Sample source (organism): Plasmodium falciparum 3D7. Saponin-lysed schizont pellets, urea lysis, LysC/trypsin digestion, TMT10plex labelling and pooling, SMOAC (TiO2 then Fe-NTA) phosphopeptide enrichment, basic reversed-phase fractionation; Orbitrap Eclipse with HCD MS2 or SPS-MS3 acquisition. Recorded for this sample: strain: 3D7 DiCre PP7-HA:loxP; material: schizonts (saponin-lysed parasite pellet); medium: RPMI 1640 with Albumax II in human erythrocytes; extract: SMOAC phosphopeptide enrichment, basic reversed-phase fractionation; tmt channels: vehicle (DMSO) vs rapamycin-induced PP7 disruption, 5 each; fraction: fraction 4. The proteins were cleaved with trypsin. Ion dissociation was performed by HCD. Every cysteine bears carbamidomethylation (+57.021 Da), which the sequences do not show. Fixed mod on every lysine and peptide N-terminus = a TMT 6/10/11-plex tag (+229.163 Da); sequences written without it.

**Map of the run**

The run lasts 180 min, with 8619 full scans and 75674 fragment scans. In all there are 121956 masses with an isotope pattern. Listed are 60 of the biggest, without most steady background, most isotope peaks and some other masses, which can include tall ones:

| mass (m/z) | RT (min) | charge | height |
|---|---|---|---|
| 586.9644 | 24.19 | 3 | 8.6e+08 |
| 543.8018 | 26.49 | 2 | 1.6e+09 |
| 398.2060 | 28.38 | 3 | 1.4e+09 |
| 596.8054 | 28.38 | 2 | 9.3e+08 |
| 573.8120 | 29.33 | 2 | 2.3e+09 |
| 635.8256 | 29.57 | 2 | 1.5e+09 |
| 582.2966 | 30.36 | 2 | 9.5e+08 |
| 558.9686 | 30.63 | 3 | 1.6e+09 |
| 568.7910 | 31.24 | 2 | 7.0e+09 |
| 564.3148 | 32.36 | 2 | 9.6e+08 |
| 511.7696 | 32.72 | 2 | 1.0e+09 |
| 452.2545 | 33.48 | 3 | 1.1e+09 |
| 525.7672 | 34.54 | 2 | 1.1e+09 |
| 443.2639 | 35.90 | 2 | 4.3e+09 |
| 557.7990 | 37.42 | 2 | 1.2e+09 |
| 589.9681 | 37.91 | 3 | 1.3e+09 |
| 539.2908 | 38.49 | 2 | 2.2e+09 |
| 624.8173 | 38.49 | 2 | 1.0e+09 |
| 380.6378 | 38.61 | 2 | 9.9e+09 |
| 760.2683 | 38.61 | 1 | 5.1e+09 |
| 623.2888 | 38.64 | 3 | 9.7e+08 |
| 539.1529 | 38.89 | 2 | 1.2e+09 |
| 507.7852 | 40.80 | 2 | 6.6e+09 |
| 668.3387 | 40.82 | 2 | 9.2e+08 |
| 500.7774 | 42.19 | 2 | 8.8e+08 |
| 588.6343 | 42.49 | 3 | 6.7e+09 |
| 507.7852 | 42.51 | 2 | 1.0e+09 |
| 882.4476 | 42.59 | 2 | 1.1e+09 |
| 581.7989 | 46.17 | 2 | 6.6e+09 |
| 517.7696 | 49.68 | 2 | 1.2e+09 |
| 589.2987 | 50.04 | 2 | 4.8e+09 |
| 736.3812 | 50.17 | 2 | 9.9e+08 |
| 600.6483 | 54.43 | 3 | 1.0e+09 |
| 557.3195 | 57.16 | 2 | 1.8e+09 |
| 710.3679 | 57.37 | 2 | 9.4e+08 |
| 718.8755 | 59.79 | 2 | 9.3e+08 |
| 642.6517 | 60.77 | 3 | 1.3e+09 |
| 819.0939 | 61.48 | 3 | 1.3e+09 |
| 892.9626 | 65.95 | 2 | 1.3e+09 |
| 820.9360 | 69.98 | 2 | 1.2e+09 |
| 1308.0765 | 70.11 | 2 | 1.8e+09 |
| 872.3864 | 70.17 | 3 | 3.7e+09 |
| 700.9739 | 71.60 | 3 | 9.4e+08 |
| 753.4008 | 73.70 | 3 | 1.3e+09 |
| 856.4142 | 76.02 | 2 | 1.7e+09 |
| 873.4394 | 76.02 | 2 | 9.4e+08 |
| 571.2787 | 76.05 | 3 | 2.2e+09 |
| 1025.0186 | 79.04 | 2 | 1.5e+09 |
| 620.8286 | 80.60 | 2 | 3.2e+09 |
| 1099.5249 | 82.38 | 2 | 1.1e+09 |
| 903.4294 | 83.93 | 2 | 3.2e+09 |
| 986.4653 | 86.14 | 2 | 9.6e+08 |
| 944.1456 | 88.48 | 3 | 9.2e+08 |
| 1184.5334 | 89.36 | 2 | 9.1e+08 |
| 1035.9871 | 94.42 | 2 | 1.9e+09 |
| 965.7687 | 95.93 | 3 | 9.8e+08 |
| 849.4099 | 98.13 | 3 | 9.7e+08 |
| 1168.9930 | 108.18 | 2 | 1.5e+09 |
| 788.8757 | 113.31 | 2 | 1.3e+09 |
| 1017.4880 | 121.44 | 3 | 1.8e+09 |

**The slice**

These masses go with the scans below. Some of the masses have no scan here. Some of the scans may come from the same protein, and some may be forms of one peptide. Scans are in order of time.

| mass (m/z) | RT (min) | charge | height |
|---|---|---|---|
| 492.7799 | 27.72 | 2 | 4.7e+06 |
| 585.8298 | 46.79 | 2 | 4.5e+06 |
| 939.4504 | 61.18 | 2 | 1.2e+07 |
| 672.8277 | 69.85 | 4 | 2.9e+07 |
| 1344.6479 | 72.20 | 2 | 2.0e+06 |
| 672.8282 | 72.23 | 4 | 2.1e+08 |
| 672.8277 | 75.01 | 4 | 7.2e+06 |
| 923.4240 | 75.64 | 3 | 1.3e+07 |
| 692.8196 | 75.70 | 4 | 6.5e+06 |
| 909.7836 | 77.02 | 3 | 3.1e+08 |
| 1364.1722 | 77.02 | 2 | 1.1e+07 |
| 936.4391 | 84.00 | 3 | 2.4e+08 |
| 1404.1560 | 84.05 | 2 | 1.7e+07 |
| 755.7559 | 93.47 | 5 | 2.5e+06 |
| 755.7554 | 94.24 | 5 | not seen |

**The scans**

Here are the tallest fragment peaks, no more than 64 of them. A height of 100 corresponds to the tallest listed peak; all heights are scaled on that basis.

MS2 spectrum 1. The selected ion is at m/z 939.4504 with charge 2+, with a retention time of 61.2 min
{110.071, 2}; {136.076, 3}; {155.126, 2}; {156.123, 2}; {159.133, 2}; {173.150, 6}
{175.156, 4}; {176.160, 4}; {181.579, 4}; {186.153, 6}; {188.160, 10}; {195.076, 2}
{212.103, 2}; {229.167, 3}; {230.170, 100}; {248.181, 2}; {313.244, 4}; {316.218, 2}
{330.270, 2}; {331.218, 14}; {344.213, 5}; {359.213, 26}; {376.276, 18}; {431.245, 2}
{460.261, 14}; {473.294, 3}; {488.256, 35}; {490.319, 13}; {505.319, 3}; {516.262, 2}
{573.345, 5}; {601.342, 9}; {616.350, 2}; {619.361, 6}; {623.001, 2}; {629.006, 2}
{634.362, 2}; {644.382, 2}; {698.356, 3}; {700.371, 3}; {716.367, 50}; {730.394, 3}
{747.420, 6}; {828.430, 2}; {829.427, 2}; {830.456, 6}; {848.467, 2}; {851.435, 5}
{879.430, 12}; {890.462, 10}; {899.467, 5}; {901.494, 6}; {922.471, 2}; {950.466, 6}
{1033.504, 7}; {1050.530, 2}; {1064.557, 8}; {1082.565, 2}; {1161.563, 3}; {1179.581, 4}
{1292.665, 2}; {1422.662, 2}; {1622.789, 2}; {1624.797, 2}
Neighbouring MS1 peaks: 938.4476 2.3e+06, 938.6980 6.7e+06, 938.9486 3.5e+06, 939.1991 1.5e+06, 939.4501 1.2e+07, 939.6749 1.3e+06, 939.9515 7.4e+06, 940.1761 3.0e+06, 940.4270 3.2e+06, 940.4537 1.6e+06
Sequence: EEIDYAT[+79.9663]QENK [high]
Source protein: Glideosome-associated protein 45 (GAP45, Q8I5I8)
Assignments: imm(Y) (136.08), intact tag (230.17), a1 (331.22), b1 (359.21), y1 (376.28), a2 (460.26), y2-NH3 (473.29), b2 (488.26), y2 (490.32), a3 (573.35), b3 (601.34), y3 (619.36), b4-H2O (698.36), b4 (716.37), y4-NH3 (730.39), y4 (747.42), y5-H3PO4 (830.46), a5 (851.44), b5 (879.43), parent-H3PO4++ (890.46), y6-H3PO4 (901.49), a6 (922.47), b6 (950.47), b7-H3PO4 (1033.50), y7-H3PO4 (1064.56), b8-H3PO4 (1161.56), y8-H3PO4 (1179.58), y9-H3PO4 (1292.67)

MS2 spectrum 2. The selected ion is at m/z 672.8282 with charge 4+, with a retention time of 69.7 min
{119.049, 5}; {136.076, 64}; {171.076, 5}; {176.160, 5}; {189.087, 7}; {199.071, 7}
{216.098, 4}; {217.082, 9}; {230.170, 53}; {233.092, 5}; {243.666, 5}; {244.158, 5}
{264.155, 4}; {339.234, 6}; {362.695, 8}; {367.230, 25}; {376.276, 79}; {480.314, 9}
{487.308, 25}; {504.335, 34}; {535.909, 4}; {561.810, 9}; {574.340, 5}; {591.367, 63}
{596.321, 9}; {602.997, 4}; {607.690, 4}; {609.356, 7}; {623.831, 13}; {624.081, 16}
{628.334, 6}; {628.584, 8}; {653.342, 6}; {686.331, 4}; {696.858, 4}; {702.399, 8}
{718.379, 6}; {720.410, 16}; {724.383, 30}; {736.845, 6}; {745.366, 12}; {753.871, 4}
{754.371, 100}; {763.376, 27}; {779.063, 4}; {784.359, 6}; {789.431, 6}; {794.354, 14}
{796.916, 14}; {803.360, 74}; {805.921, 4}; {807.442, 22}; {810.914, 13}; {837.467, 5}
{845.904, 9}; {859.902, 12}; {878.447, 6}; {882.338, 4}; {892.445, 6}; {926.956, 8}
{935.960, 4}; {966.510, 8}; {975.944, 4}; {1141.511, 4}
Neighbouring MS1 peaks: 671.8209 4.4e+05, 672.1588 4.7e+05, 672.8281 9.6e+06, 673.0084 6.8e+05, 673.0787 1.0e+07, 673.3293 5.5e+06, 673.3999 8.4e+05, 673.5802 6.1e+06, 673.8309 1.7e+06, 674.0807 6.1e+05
Sequence: HLEDLERS[+79.9663]NSDIYSESQK [high]
Source protein: Glideosome-associated protein 45 (GAP45, Q8I5I8)
Assignments: imm(Y) (136.08), internal SE-CO (189.09), internal SE-H2O (199.07), internal SQ (216.10), internal SE (217.08), intact tag (230.17), y2-NH3++ (244.16), a1 (339.23), b4++ (362.70), b1 (367.23), y1 (376.28), b2 (480.31), y2-NH3 (487.31), y2 (504.34), b11+++ (535.91), b7++ (561.81), y3-NH3 (574.34), y3 (591.37), b8-H3PO4++ (596.32), b3 (609.36), b9-H3PO4++ (653.34), b10-H3PO4++ (696.86), y4-H2O (702.40), y4 (720.41), b4 (724.38), b10-H2O++ (736.85), b11-H3PO4++ (754.37), y5-H2O (789.43), b11-H2O++ (794.35), b11++ (803.36), y5 (807.44), b12-H3PO4++ (810.91), b5 (837.47), b12++ (859.90), b13-H3PO4++ (892.45), b14-H3PO4++ (935.96), b6 (966.51), b14-H2O++ (975.94)

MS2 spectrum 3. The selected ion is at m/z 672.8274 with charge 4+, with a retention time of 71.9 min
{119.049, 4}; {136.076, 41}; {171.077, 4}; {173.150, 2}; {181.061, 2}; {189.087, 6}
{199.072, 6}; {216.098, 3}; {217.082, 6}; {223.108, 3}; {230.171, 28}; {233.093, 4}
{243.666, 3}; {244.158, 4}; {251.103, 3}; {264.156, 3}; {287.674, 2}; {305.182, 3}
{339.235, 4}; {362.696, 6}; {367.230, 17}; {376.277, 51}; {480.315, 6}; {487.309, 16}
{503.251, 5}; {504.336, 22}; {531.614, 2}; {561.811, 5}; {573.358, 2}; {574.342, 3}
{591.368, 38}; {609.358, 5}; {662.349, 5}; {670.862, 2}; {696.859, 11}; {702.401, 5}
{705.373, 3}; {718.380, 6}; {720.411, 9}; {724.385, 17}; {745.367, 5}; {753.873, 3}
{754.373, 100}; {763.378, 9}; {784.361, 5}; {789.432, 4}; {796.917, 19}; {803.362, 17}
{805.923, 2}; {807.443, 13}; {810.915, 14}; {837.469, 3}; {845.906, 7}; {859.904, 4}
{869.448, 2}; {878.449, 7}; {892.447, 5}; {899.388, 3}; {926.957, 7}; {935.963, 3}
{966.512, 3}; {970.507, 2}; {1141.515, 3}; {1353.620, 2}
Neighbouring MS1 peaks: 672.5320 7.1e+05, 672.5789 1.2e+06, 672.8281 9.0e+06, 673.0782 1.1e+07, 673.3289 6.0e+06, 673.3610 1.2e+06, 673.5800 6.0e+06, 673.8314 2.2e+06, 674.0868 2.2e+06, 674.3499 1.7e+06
The same precursor as scan 2, but 2 min later. A modification may sit on another residue here, which would move the fragments between the two sites. Recurring here: that scan's b7++, b11++, b12++, y1, y2, y3, y4 and y5.
Sequence: HLEDLERSNS[+79.9663]DIYSESQK [fairly high] or HLEDLERS[+79.9663]NSDIYSESQK [very low]
Source protein: Glideosome-associated protein 45 (GAP45, Q8I5I8)
Assignments for the first candidate: imm(Y) (136.08), internal SE-CO (189.09), internal SE-H2O (199.07), internal SQ (216.10), internal SE (217.08), internal YS-CO (223.11), intact tag (230.17), internal YS-H2O (233.09), y2-NH3++ (244.16), internal YS (251.10), y3-NH3++ (287.67), b3++ (305.18), a1 (339.24), b4++ (362.70), b1 (367.23), y1 (376.28), b2 (480.32), y2-NH3 (487.31), y2 (504.34), b7++ (561.81), y3-H2O (573.36), y3-NH3 (574.34), y3 (591.37), b3 (609.36), b9++ (662.35), b10-H3PO4++ (696.86), y4-H2O (702.40), y4 (720.41), b4 (724.39), b11-H3PO4++ (754.37), y5-H2O (789.43), b11++ (803.36), y5 (807.44), b12-H3PO4++ (810.92), b5 (837.47), b12++ (859.90), b13-H3PO4++ (892.45), b14-H3PO4++ (935.96), b6 (966.51), y6 (970.51)

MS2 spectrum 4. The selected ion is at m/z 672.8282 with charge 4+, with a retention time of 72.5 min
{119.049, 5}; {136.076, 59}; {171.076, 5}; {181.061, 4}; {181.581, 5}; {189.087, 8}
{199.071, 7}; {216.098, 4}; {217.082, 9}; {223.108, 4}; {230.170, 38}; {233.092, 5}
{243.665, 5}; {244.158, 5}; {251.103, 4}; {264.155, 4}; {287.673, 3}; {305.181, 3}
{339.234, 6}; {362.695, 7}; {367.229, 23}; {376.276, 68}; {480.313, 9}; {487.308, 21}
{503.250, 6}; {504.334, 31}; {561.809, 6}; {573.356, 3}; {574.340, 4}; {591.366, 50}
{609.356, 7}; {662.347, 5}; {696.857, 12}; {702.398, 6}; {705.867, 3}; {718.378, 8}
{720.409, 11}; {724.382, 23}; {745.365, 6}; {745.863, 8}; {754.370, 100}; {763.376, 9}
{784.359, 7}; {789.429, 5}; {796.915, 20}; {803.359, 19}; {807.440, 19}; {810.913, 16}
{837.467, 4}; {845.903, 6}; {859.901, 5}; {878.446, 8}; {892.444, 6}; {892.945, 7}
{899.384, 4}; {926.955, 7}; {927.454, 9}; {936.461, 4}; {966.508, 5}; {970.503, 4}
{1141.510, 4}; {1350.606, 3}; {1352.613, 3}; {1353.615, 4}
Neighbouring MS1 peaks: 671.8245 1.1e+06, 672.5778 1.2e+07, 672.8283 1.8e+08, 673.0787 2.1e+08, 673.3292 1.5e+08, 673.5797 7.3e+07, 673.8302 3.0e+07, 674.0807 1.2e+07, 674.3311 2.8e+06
Same precursor as scan 2, but 3 min later. A modification may sit on another residue here, which would move the fragments between the two sites. Recurring here: scan 2's b7++, b11++, b12++, y1, y2, y3, y4 and y5.
Sequence: HLEDLERSNS[+79.9663]DIYSESQK [fairly high] or HLEDLERS[+79.9663]NSDIYSESQK [very low]
Source protein: Glideosome-associated protein 45 (GAP45, Q8I5I8)
Assignments for the first candidate: imm(Y) (136.08), internal SE-CO (189.09), internal SE-H2O (199.07), internal SQ (216.10), internal SE (217.08), internal YS-CO (223.11), intact tag (230.17), internal YS-H2O (233.09), y2-NH3++ (244.16), internal YS (251.10), y3-NH3++ (287.67), b3++ (305.18), a1 (339.23), b4++ (362.70), b1 (367.23), y1 (376.28), b2 (480.31), y2-NH3 (487.31), y2 (504.33), b7++ (561.81), y3-H2O (573.36), y3-NH3 (574.34), y3 (591.37), b3 (609.36), b9++ (662.35), b10-H3PO4++ (696.86), y4-H2O (702.40), y4 (720.41), b4 (724.38), b11-H3PO4++ (754.37), y5-H2O (789.43), b11++ (803.36), y5 (807.44), b12-H3PO4++ (810.91), b5 (837.47), b12++ (859.90), b13-H3PO4++ (892.44), b13-H3PO4++ iso1 (892.95), b6 (966.51), y6 (970.50)

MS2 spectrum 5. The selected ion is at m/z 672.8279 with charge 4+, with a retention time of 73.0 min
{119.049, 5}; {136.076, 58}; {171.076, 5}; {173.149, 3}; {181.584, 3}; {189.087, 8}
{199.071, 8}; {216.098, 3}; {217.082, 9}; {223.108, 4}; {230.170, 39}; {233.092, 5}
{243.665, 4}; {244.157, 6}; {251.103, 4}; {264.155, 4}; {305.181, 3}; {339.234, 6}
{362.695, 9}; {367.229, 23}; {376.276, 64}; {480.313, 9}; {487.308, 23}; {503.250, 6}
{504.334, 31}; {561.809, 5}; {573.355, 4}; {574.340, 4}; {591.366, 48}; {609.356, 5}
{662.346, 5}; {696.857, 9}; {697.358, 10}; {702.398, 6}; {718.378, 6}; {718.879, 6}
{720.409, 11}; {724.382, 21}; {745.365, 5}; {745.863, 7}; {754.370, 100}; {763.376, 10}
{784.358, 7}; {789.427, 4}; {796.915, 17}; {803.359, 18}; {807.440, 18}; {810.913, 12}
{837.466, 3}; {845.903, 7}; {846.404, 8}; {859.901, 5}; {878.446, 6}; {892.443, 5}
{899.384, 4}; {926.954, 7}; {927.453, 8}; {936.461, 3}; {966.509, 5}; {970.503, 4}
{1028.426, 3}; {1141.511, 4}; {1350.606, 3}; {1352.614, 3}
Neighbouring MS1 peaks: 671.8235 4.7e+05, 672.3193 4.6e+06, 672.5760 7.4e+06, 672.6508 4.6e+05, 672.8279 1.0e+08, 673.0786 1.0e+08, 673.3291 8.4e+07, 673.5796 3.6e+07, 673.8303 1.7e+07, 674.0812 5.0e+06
Same precursor as scan 2, but 3 min later. A modification may sit on another residue here, which would move the fragments between the two sites. The peaks in common include that scan's b7++, b11++, b12++, y1, y2, y3, y4 and y5.
Sequence: HLEDLERSNS[+79.9663]DIYSESQK [fairly high] or HLEDLERS[+79.9663]NSDIYSESQK [very low]
Source protein: Glideosome-associated protein 45 (GAP45, Q8I5I8)
Assignments for the first candidate: imm(Y) (136.08), internal SE-CO (189.09), internal SE-H2O (199.07), internal SQ (216.10), internal SE (217.08), internal YS-CO (223.11), intact tag (230.17), internal YS-H2O (233.09), y2-NH3++ (244.16), internal YS (251.10), b3++ (305.18), a1 (339.23), b4++ (362.70), b1 (367.23), y1 (376.28), b2 (480.31), y2-NH3 (487.31), y2 (504.33), b7++ (561.81), y3-H2O (573.36), y3-NH3 (574.34), y3 (591.37), b3 (609.36), b9++ (662.35), b10-H3PO4++ (696.86), b10-H3PO4++ iso1 (697.36), y4-H2O (702.40), y4 (720.41), b4 (724.38), b11-H3PO4++ (754.37), y5-H2O (789.43), b11++ (803.36), y5 (807.44), b12-H3PO4++ (810.91), b5 (837.47), b12++ (859.90), b13-H3PO4++ (892.44), b6 (966.51), y6 (970.50)

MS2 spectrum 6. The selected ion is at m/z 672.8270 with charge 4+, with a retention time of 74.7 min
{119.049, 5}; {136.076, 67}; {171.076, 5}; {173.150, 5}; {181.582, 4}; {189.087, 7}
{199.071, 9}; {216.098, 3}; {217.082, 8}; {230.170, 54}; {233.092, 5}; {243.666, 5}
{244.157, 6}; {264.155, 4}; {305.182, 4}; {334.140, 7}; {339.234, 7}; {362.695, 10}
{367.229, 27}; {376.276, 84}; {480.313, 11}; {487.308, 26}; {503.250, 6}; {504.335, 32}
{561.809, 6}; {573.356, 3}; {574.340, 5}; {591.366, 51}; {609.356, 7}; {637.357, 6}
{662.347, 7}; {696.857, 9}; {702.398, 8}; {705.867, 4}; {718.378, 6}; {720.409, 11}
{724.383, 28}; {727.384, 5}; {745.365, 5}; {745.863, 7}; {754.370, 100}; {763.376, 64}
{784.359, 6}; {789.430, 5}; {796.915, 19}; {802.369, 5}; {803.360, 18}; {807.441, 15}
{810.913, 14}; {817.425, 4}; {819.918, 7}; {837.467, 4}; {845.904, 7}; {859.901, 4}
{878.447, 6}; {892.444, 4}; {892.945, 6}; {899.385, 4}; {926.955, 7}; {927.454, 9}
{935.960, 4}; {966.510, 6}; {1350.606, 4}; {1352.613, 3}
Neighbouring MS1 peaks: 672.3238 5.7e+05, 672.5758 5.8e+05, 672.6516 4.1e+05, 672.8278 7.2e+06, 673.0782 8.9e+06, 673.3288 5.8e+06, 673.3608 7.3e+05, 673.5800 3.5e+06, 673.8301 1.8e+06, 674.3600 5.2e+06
The same precursor as scan 3, but 3 min later. Recurring here: that scan's b9++, b11++, b12++, y1, y2, y3, y4 and y5.
Sequence: HLEDLERSNS[+79.9663]DIYSESQK [fairly high] or HLEDLERS[+79.9663]NSDIYSESQK [very low]
Source protein: Glideosome-associated protein 45 (GAP45, Q8I5I8)
Assignments for the first candidate: imm(Y) (136.08), internal SE-CO (189.09), internal SE-H2O (199.07), internal SQ (216.10), internal SE (217.08), intact tag (230.17), y2-NH3++ (244.16), b3++ (305.18), a1 (339.23), b4++ (362.70), b1 (367.23), y1 (376.28), b2 (480.31), y2-NH3 (487.31), y2 (504.34), b7++ (561.81), y3-H2O (573.36), y3-NH3 (574.34), y3 (591.37), b3 (609.36), b9++ (662.35), b10-H3PO4++ (696.86), y4-H2O (702.40), y4 (720.41), b4 (724.38), b11-H3PO4++ (754.37), y5-H2O (789.43), b11++ (803.36), y5 (807.44), b12-H3PO4++ (810.91), b5 (837.47), b12++ (859.90), b13-H3PO4++ (892.44), b13-H3PO4++ iso1 (892.95), b14-H3PO4++ (935.96), b6 (966.51)

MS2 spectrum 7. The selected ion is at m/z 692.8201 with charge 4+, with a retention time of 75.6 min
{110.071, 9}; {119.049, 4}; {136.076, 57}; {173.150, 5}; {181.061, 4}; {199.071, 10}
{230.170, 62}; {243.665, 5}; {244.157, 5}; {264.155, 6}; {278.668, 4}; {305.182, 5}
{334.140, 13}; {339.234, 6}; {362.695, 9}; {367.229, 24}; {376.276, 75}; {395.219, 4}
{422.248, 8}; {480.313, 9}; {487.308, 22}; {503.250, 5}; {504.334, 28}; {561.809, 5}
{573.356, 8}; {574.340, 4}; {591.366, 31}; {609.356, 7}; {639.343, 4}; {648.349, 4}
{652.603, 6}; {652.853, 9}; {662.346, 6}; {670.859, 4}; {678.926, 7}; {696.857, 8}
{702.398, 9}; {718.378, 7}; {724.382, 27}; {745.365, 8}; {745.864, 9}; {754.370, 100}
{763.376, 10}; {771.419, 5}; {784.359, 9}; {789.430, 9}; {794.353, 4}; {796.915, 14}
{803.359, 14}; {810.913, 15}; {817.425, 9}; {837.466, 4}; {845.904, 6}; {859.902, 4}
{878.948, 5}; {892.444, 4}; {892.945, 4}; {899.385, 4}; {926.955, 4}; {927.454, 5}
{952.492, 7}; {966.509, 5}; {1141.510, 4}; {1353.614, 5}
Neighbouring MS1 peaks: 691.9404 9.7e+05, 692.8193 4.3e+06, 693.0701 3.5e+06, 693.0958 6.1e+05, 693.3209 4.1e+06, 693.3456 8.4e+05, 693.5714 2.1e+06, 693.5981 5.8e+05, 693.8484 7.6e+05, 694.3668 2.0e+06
Against scan 2, this peptide measures about 79.97 Da heavier. The peaks in common include scan 2's b5, b6, b7++, b11++, b12++, y1, y2 and y3.
Sequence: HLEDLERSNS[+79.9663]DIYS[+79.9663]ESQK [fairly high] or HLEDLERS[+79.9663]NSDIYS[+79.9663]ESQK [very low]
Source protein: Glideosome-associated protein 45 (GAP45, Q8I5I8)
Assignments for the first candidate: imm(H) (110.07), imm(Y) (136.08), intact tag (230.17), y2-NH3++ (244.16), b3++ (305.18), a1 (339.23), b4++ (362.70), b1 (367.23), y1 (376.28), y5-H3PO4++ (395.22), b2 (480.31), y2-NH3 (487.31), y2 (504.33), b7++ (561.81), y3-H2O (573.36), y3-NH3 (574.34), y3 (591.37), b3 (609.36), b9++ (662.35), b10-H3PO4++ (696.86), y4-H2O (702.40), b4 (724.38), b11-H3PO4++ (754.37), y5-H3PO4 (789.43), b11-H2O++ (794.35), b11++ (803.36), b12-H3PO4++ (810.91), b5 (837.47), b12++ (859.90), b13-H3PO4++ (892.44), b13-H3PO4++ iso1 (892.95), y6-H3PO4 (952.49), b6 (966.51)

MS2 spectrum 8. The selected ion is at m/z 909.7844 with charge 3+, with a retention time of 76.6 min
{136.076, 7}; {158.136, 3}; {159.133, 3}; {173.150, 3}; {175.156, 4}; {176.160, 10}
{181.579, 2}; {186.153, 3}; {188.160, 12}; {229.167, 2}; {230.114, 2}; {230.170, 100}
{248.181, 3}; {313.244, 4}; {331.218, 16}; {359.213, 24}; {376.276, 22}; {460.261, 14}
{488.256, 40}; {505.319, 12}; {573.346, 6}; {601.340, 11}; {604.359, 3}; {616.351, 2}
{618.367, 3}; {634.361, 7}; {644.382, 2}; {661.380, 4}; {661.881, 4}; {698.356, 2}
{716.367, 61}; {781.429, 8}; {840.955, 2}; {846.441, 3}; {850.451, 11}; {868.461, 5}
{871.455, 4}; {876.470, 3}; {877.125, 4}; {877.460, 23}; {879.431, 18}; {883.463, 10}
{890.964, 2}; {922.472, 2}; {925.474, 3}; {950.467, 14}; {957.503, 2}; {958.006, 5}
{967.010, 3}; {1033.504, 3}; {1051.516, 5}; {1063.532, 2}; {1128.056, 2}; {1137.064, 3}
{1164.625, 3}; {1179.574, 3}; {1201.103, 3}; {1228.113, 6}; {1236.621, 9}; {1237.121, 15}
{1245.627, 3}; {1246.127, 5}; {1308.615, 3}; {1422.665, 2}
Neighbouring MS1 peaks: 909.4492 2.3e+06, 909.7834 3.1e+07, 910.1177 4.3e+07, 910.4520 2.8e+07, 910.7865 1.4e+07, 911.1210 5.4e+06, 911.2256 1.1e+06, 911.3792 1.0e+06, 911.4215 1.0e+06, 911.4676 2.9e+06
Compared with scan 1, the neutral mass is about 849.45 Da heavier. Recurring here: that scan's b1, b2, b3, b4, b5, b6 and y1.
Sequence: EEIDYATQENKS[+79.9663]FEEK [high]
Source protein: Glideosome-associated protein 45 (GAP45, Q8I5I8)
Assignments: imm(Y) (136.08), internal TQ (230.11), intact tag (230.17), a1 (331.22), b1 (359.21), y1 (376.28), a2 (460.26), b2 (488.26), y2 (505.32), a3 (573.35), b3 (601.34), y6-H3PO4++ (604.36), y3-H2O (616.35), y3 (634.36), y7-H3PO4++ (661.38), y7-H3PO4++ iso1 (661.88), b4-H2O (698.36), b4 (716.37), y4 (781.43), y5-H3PO4 (850.45), parent-H3PO4+++ (877.13), b5 (879.43), a6 (922.47), b6 (950.47), y12-H3PO4++ (957.50), b7-H2O (1033.50), b7 (1051.52), b8 (1179.57), b9 (1308.62), b10 (1422.67)

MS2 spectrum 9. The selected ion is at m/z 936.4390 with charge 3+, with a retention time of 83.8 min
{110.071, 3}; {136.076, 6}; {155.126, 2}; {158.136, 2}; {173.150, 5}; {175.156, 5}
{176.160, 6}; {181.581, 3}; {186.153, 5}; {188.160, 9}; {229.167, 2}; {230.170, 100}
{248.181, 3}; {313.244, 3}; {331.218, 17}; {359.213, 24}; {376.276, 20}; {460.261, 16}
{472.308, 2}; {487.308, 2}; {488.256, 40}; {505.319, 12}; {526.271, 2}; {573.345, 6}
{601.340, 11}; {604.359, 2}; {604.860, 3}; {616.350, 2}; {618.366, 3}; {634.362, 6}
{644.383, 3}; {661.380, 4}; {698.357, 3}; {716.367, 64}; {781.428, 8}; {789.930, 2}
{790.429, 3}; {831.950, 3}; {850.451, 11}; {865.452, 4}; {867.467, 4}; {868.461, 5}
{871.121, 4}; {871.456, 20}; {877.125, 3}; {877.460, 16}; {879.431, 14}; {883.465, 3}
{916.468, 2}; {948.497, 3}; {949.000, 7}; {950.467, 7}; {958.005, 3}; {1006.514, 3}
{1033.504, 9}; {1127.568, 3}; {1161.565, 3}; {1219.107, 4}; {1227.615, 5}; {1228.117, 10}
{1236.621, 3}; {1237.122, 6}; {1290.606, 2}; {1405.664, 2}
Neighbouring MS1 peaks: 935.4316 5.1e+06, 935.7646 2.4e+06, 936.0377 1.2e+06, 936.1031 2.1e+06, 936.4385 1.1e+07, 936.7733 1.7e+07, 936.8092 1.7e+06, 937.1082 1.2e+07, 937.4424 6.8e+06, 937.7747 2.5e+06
Relative to scan 8, this peptide measures about 79.96 Da heavier. Recurring here: that scan's b3, b4, b5, b6, y1, y2, y3 and y4.
Sequence: EEIDYAT[+79.9663]QENKS[+79.9663]FEEK [high]
Source protein: Glideosome-associated protein 45 (GAP45, Q8I5I8)
Assignments: imm(Y) (136.08), intact tag (230.17), a1 (331.22), b1 (359.21), y1 (376.28), a2 (460.26), internal NK (472.31), y2-H2O (487.31), b2 (488.26), y2 (505.32), a3 (573.35), b3 (601.34), y6-H3PO4++ (604.36), y6-H3PO4++ iso1 (604.86), y3-H2O (616.35), y3 (634.36), y7-H3PO4++ (661.38), b4-H2O (698.36), b4 (716.37), y4 (781.43), y9-H3PO4++ (789.93), y9-H3PO4++ iso1 (790.43), y5-H3PO4 (850.45), b5 (879.43), b6 (950.47), b7-H3PO4 (1033.50), b8-H3PO4 (1161.57), b9-H3PO4 (1290.61)

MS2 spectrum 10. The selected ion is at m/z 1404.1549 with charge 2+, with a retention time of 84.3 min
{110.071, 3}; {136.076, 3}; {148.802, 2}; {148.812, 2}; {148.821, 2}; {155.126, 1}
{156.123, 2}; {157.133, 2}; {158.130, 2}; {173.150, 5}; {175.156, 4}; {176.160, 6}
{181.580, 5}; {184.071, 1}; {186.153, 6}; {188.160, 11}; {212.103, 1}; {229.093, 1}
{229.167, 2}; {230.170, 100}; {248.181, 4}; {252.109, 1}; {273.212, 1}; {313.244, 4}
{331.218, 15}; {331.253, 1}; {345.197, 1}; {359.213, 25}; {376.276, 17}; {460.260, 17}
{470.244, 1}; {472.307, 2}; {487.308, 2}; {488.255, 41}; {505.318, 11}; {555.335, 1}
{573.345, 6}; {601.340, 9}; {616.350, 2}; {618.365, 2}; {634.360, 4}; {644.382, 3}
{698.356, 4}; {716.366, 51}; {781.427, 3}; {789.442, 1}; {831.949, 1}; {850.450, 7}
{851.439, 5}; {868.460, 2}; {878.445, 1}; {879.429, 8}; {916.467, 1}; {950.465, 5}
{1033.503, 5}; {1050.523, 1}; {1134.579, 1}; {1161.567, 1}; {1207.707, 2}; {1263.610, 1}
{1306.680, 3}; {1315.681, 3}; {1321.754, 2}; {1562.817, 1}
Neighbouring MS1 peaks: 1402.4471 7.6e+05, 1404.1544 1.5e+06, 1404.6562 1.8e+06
The same neutral mass as scan 9, at another charge. The peaks in common include that scan's b3, b4, b5, b6, y1, y2, y3 and y4.
Sequence: EEIDYAT[+79.9663]QENKS[+79.9663]FEEK [high]
Source protein: Glideosome-associated protein 45 (GAP45, Q8I5I8)
Assignments: imm(Y) (136.08), intact tag (230.17), a1 (331.22), b1 (359.21), y1 (376.28), a2 (460.26), b2-H2O (470.24), internal NK (472.31), y2-H2O (487.31), b2 (488.26), y2 (505.32), a3 (573.35), b3 (601.34), y3-H2O (616.35), y3 (634.36), b4-H2O (698.36), b4 (716.37), y4 (781.43), y5-H3PO4 (850.45), a5 (851.44), b5 (879.43), b6 (950.47), b7-H3PO4 (1033.50), b8-H3PO4 (1161.57), y6-H3PO4 (1207.71), y7-H3PO4 (1321.75)

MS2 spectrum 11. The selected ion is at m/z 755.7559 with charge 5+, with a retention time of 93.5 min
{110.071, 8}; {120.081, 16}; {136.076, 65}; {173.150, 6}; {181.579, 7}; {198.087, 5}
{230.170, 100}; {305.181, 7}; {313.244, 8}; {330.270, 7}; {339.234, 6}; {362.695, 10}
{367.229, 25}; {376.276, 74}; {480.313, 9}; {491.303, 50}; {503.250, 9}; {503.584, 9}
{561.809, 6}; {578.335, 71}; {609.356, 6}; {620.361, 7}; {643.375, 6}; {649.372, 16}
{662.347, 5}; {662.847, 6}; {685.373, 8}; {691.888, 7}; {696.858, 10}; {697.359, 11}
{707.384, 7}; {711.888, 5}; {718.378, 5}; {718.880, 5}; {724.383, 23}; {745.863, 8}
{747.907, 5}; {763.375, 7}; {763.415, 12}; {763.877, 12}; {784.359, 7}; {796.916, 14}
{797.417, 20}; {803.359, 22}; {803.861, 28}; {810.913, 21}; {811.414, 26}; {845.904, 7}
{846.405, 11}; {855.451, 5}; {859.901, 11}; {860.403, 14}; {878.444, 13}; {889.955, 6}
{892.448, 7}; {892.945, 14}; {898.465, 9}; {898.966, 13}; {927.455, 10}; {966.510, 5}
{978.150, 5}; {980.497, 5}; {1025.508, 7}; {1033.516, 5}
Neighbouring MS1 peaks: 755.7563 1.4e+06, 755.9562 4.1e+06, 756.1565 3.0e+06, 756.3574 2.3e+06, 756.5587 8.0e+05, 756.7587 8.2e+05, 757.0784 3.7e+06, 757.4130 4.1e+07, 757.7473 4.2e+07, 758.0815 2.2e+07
Sequence: HLEDLERSNS[+79.9663]DIYSES[+79.9663]QKFDNASDK [low] or HLEDLERSNS[+79.9663]DIYS[+79.9663]ESQKFDNASDK [low] or HLEDLERS[+79.9663]NSDIYSES[+79.9663]QKFDNASDK [very low]
Source protein: Glideosome-associated protein 45 (GAP45, Q8I5I8)
Assignments for the first candidate: imm(H) (110.07), imm(F) (120.08), imm(Y) (136.08), intact tag (230.17), b3++ (305.18), a1 (339.23), b4++ (362.70), b1 (367.23), y1 (376.28), b2 (480.31), y2 (491.30), b7++ (561.81), y3 (578.34), b3 (609.36), internal KFD (620.36), y4 (649.37), b9++ (662.35), b9++ iso1 (662.85), y8++ (691.89), b10-H3PO4++ (696.86), b10-H3PO4++ iso1 (697.36), b4 (724.38), y5 (763.42), b11++ (803.36), b11++ iso1 (803.86), b12-H3PO4++ (810.91), b12-H3PO4++ iso1 (811.41), b12++ (859.90), b12++ iso1 (860.40), y6 (878.44), b13-H3PO4++ (892.45), b13-H3PO4++ iso1 (892.95), y12-H3PO4++ (898.47), y12-H3PO4++ iso1 (898.97), b6 (966.51), y7 (1025.51)

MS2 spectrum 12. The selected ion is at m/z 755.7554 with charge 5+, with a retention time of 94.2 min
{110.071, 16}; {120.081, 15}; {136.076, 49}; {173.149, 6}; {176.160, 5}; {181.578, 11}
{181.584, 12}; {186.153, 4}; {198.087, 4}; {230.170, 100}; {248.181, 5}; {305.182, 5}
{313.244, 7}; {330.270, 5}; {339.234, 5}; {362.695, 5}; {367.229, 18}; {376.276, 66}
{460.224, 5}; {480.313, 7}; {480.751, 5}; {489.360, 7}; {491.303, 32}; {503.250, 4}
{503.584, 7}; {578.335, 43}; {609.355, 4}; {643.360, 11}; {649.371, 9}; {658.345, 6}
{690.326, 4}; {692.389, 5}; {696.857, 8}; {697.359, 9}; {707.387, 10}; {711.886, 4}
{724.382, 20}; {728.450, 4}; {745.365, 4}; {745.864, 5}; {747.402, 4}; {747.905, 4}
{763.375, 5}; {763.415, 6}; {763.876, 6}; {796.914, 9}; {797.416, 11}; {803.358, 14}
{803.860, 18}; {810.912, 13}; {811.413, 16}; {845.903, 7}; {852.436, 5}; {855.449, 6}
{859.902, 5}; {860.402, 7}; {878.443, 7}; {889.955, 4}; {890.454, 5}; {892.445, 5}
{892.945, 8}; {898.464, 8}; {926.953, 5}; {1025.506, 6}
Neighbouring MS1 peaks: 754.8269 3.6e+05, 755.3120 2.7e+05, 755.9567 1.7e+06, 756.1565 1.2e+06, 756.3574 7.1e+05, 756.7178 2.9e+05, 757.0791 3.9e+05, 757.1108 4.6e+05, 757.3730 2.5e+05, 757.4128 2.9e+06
Sequence: HLEDLERSNS[+79.9663]DIYSES[+79.9663]QKFDNASDK [very low] or HLEDLERS[+79.9663]NSDIYSES[+79.9663]QKFDNASDK [very low] or HLEDLERSNS[+79.9663]DIYS[+79.9663]ESQKFDNASDK [very low] or HLEDLERS[+79.9663]NSDIYS[+79.9663]ESQKFDNASDK [very low]
Source protein: Glideosome-associated protein 45 (GAP45, Q8I5I8)
Assignments for the first candidate: imm(H) (110.07), imm(F) (120.08), imm(Y) (136.08), intact tag (230.17), b3++ (305.18), a1 (339.23), b4++ (362.70), b1 (367.23), y1 (376.28), b2 (480.31), y2 (491.30), y3 (578.34), b3 (609.36), y4 (649.37), b10-H3PO4++ (696.86), b10-H3PO4++ iso1 (697.36), b4 (724.38), y9-NH3++ (747.40), y9-NH3++ iso1 (747.91), y5 (763.42), b11++ (803.36), b11++ iso1 (803.86), b12-H3PO4++ (810.91), b12-H3PO4++ iso1 (811.41), b12++ (859.90), b12++ iso1 (860.40), y6 (878.44), b13-H3PO4++ (892.45), b13-H3PO4++ iso1 (892.95), y12-H3PO4++ (898.46), y7 (1025.51)

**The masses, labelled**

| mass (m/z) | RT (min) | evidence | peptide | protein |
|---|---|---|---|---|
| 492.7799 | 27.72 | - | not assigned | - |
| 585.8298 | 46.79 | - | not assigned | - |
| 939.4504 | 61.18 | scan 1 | EEIDYAT[+79.9663]QENK | GAP45 |
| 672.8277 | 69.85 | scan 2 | HLEDLERS[+79.9663]NSDIYSESQK | GAP45 |
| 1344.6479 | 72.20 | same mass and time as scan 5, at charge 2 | HLEDLERSNS[+79.9663]DIYSESQK (site uncertain) | GAP45 |
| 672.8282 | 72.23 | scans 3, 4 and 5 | HLEDLERSNS[+79.9663]DIYSESQK (site uncertain) | GAP45 |
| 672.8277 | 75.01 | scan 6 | HLEDLERSNS[+79.9663]DIYSESQK (site uncertain) | GAP45 |
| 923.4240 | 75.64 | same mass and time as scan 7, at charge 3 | HLEDLERSNS[+79.9663]DIYS[+79.9663]ESQK (site uncertain) | GAP45 |
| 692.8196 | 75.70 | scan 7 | HLEDLERSNS[+79.9663]DIYS[+79.9663]ESQK (site uncertain) | GAP45 |
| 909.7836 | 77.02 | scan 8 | EEIDYATQENKS[+79.9663]FEEK | GAP45 |
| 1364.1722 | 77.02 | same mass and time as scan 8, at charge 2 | EEIDYATQENKS[+79.9663]FEEK | GAP45 |
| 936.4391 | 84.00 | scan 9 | EEIDYAT[+79.9663]QENKS[+79.9663]FEEK | GAP45 |
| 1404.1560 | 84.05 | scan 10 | EEIDYAT[+79.9663]QENKS[+79.9663]FEEK | GAP45 |
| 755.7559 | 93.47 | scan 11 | HLEDLERSNS[+79.9663]DIYSES[+79.9663]QKFDNASDK (site uncertain) | GAP45 |
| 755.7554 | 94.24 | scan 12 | HLEDLERSNS[+79.9663]DIYSES[+79.9663]QKFDNASDK (site uncertain) | GAP45 |

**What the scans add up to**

- Scans 1, 2, 3, 4, 5, 6, 7, 8, 9, 10, 11 and 12: 4 peptides of Glideosome-associated protein 45 (GAP45, Q8I5I8). These scans cover residues 78-118 of its 204 residues.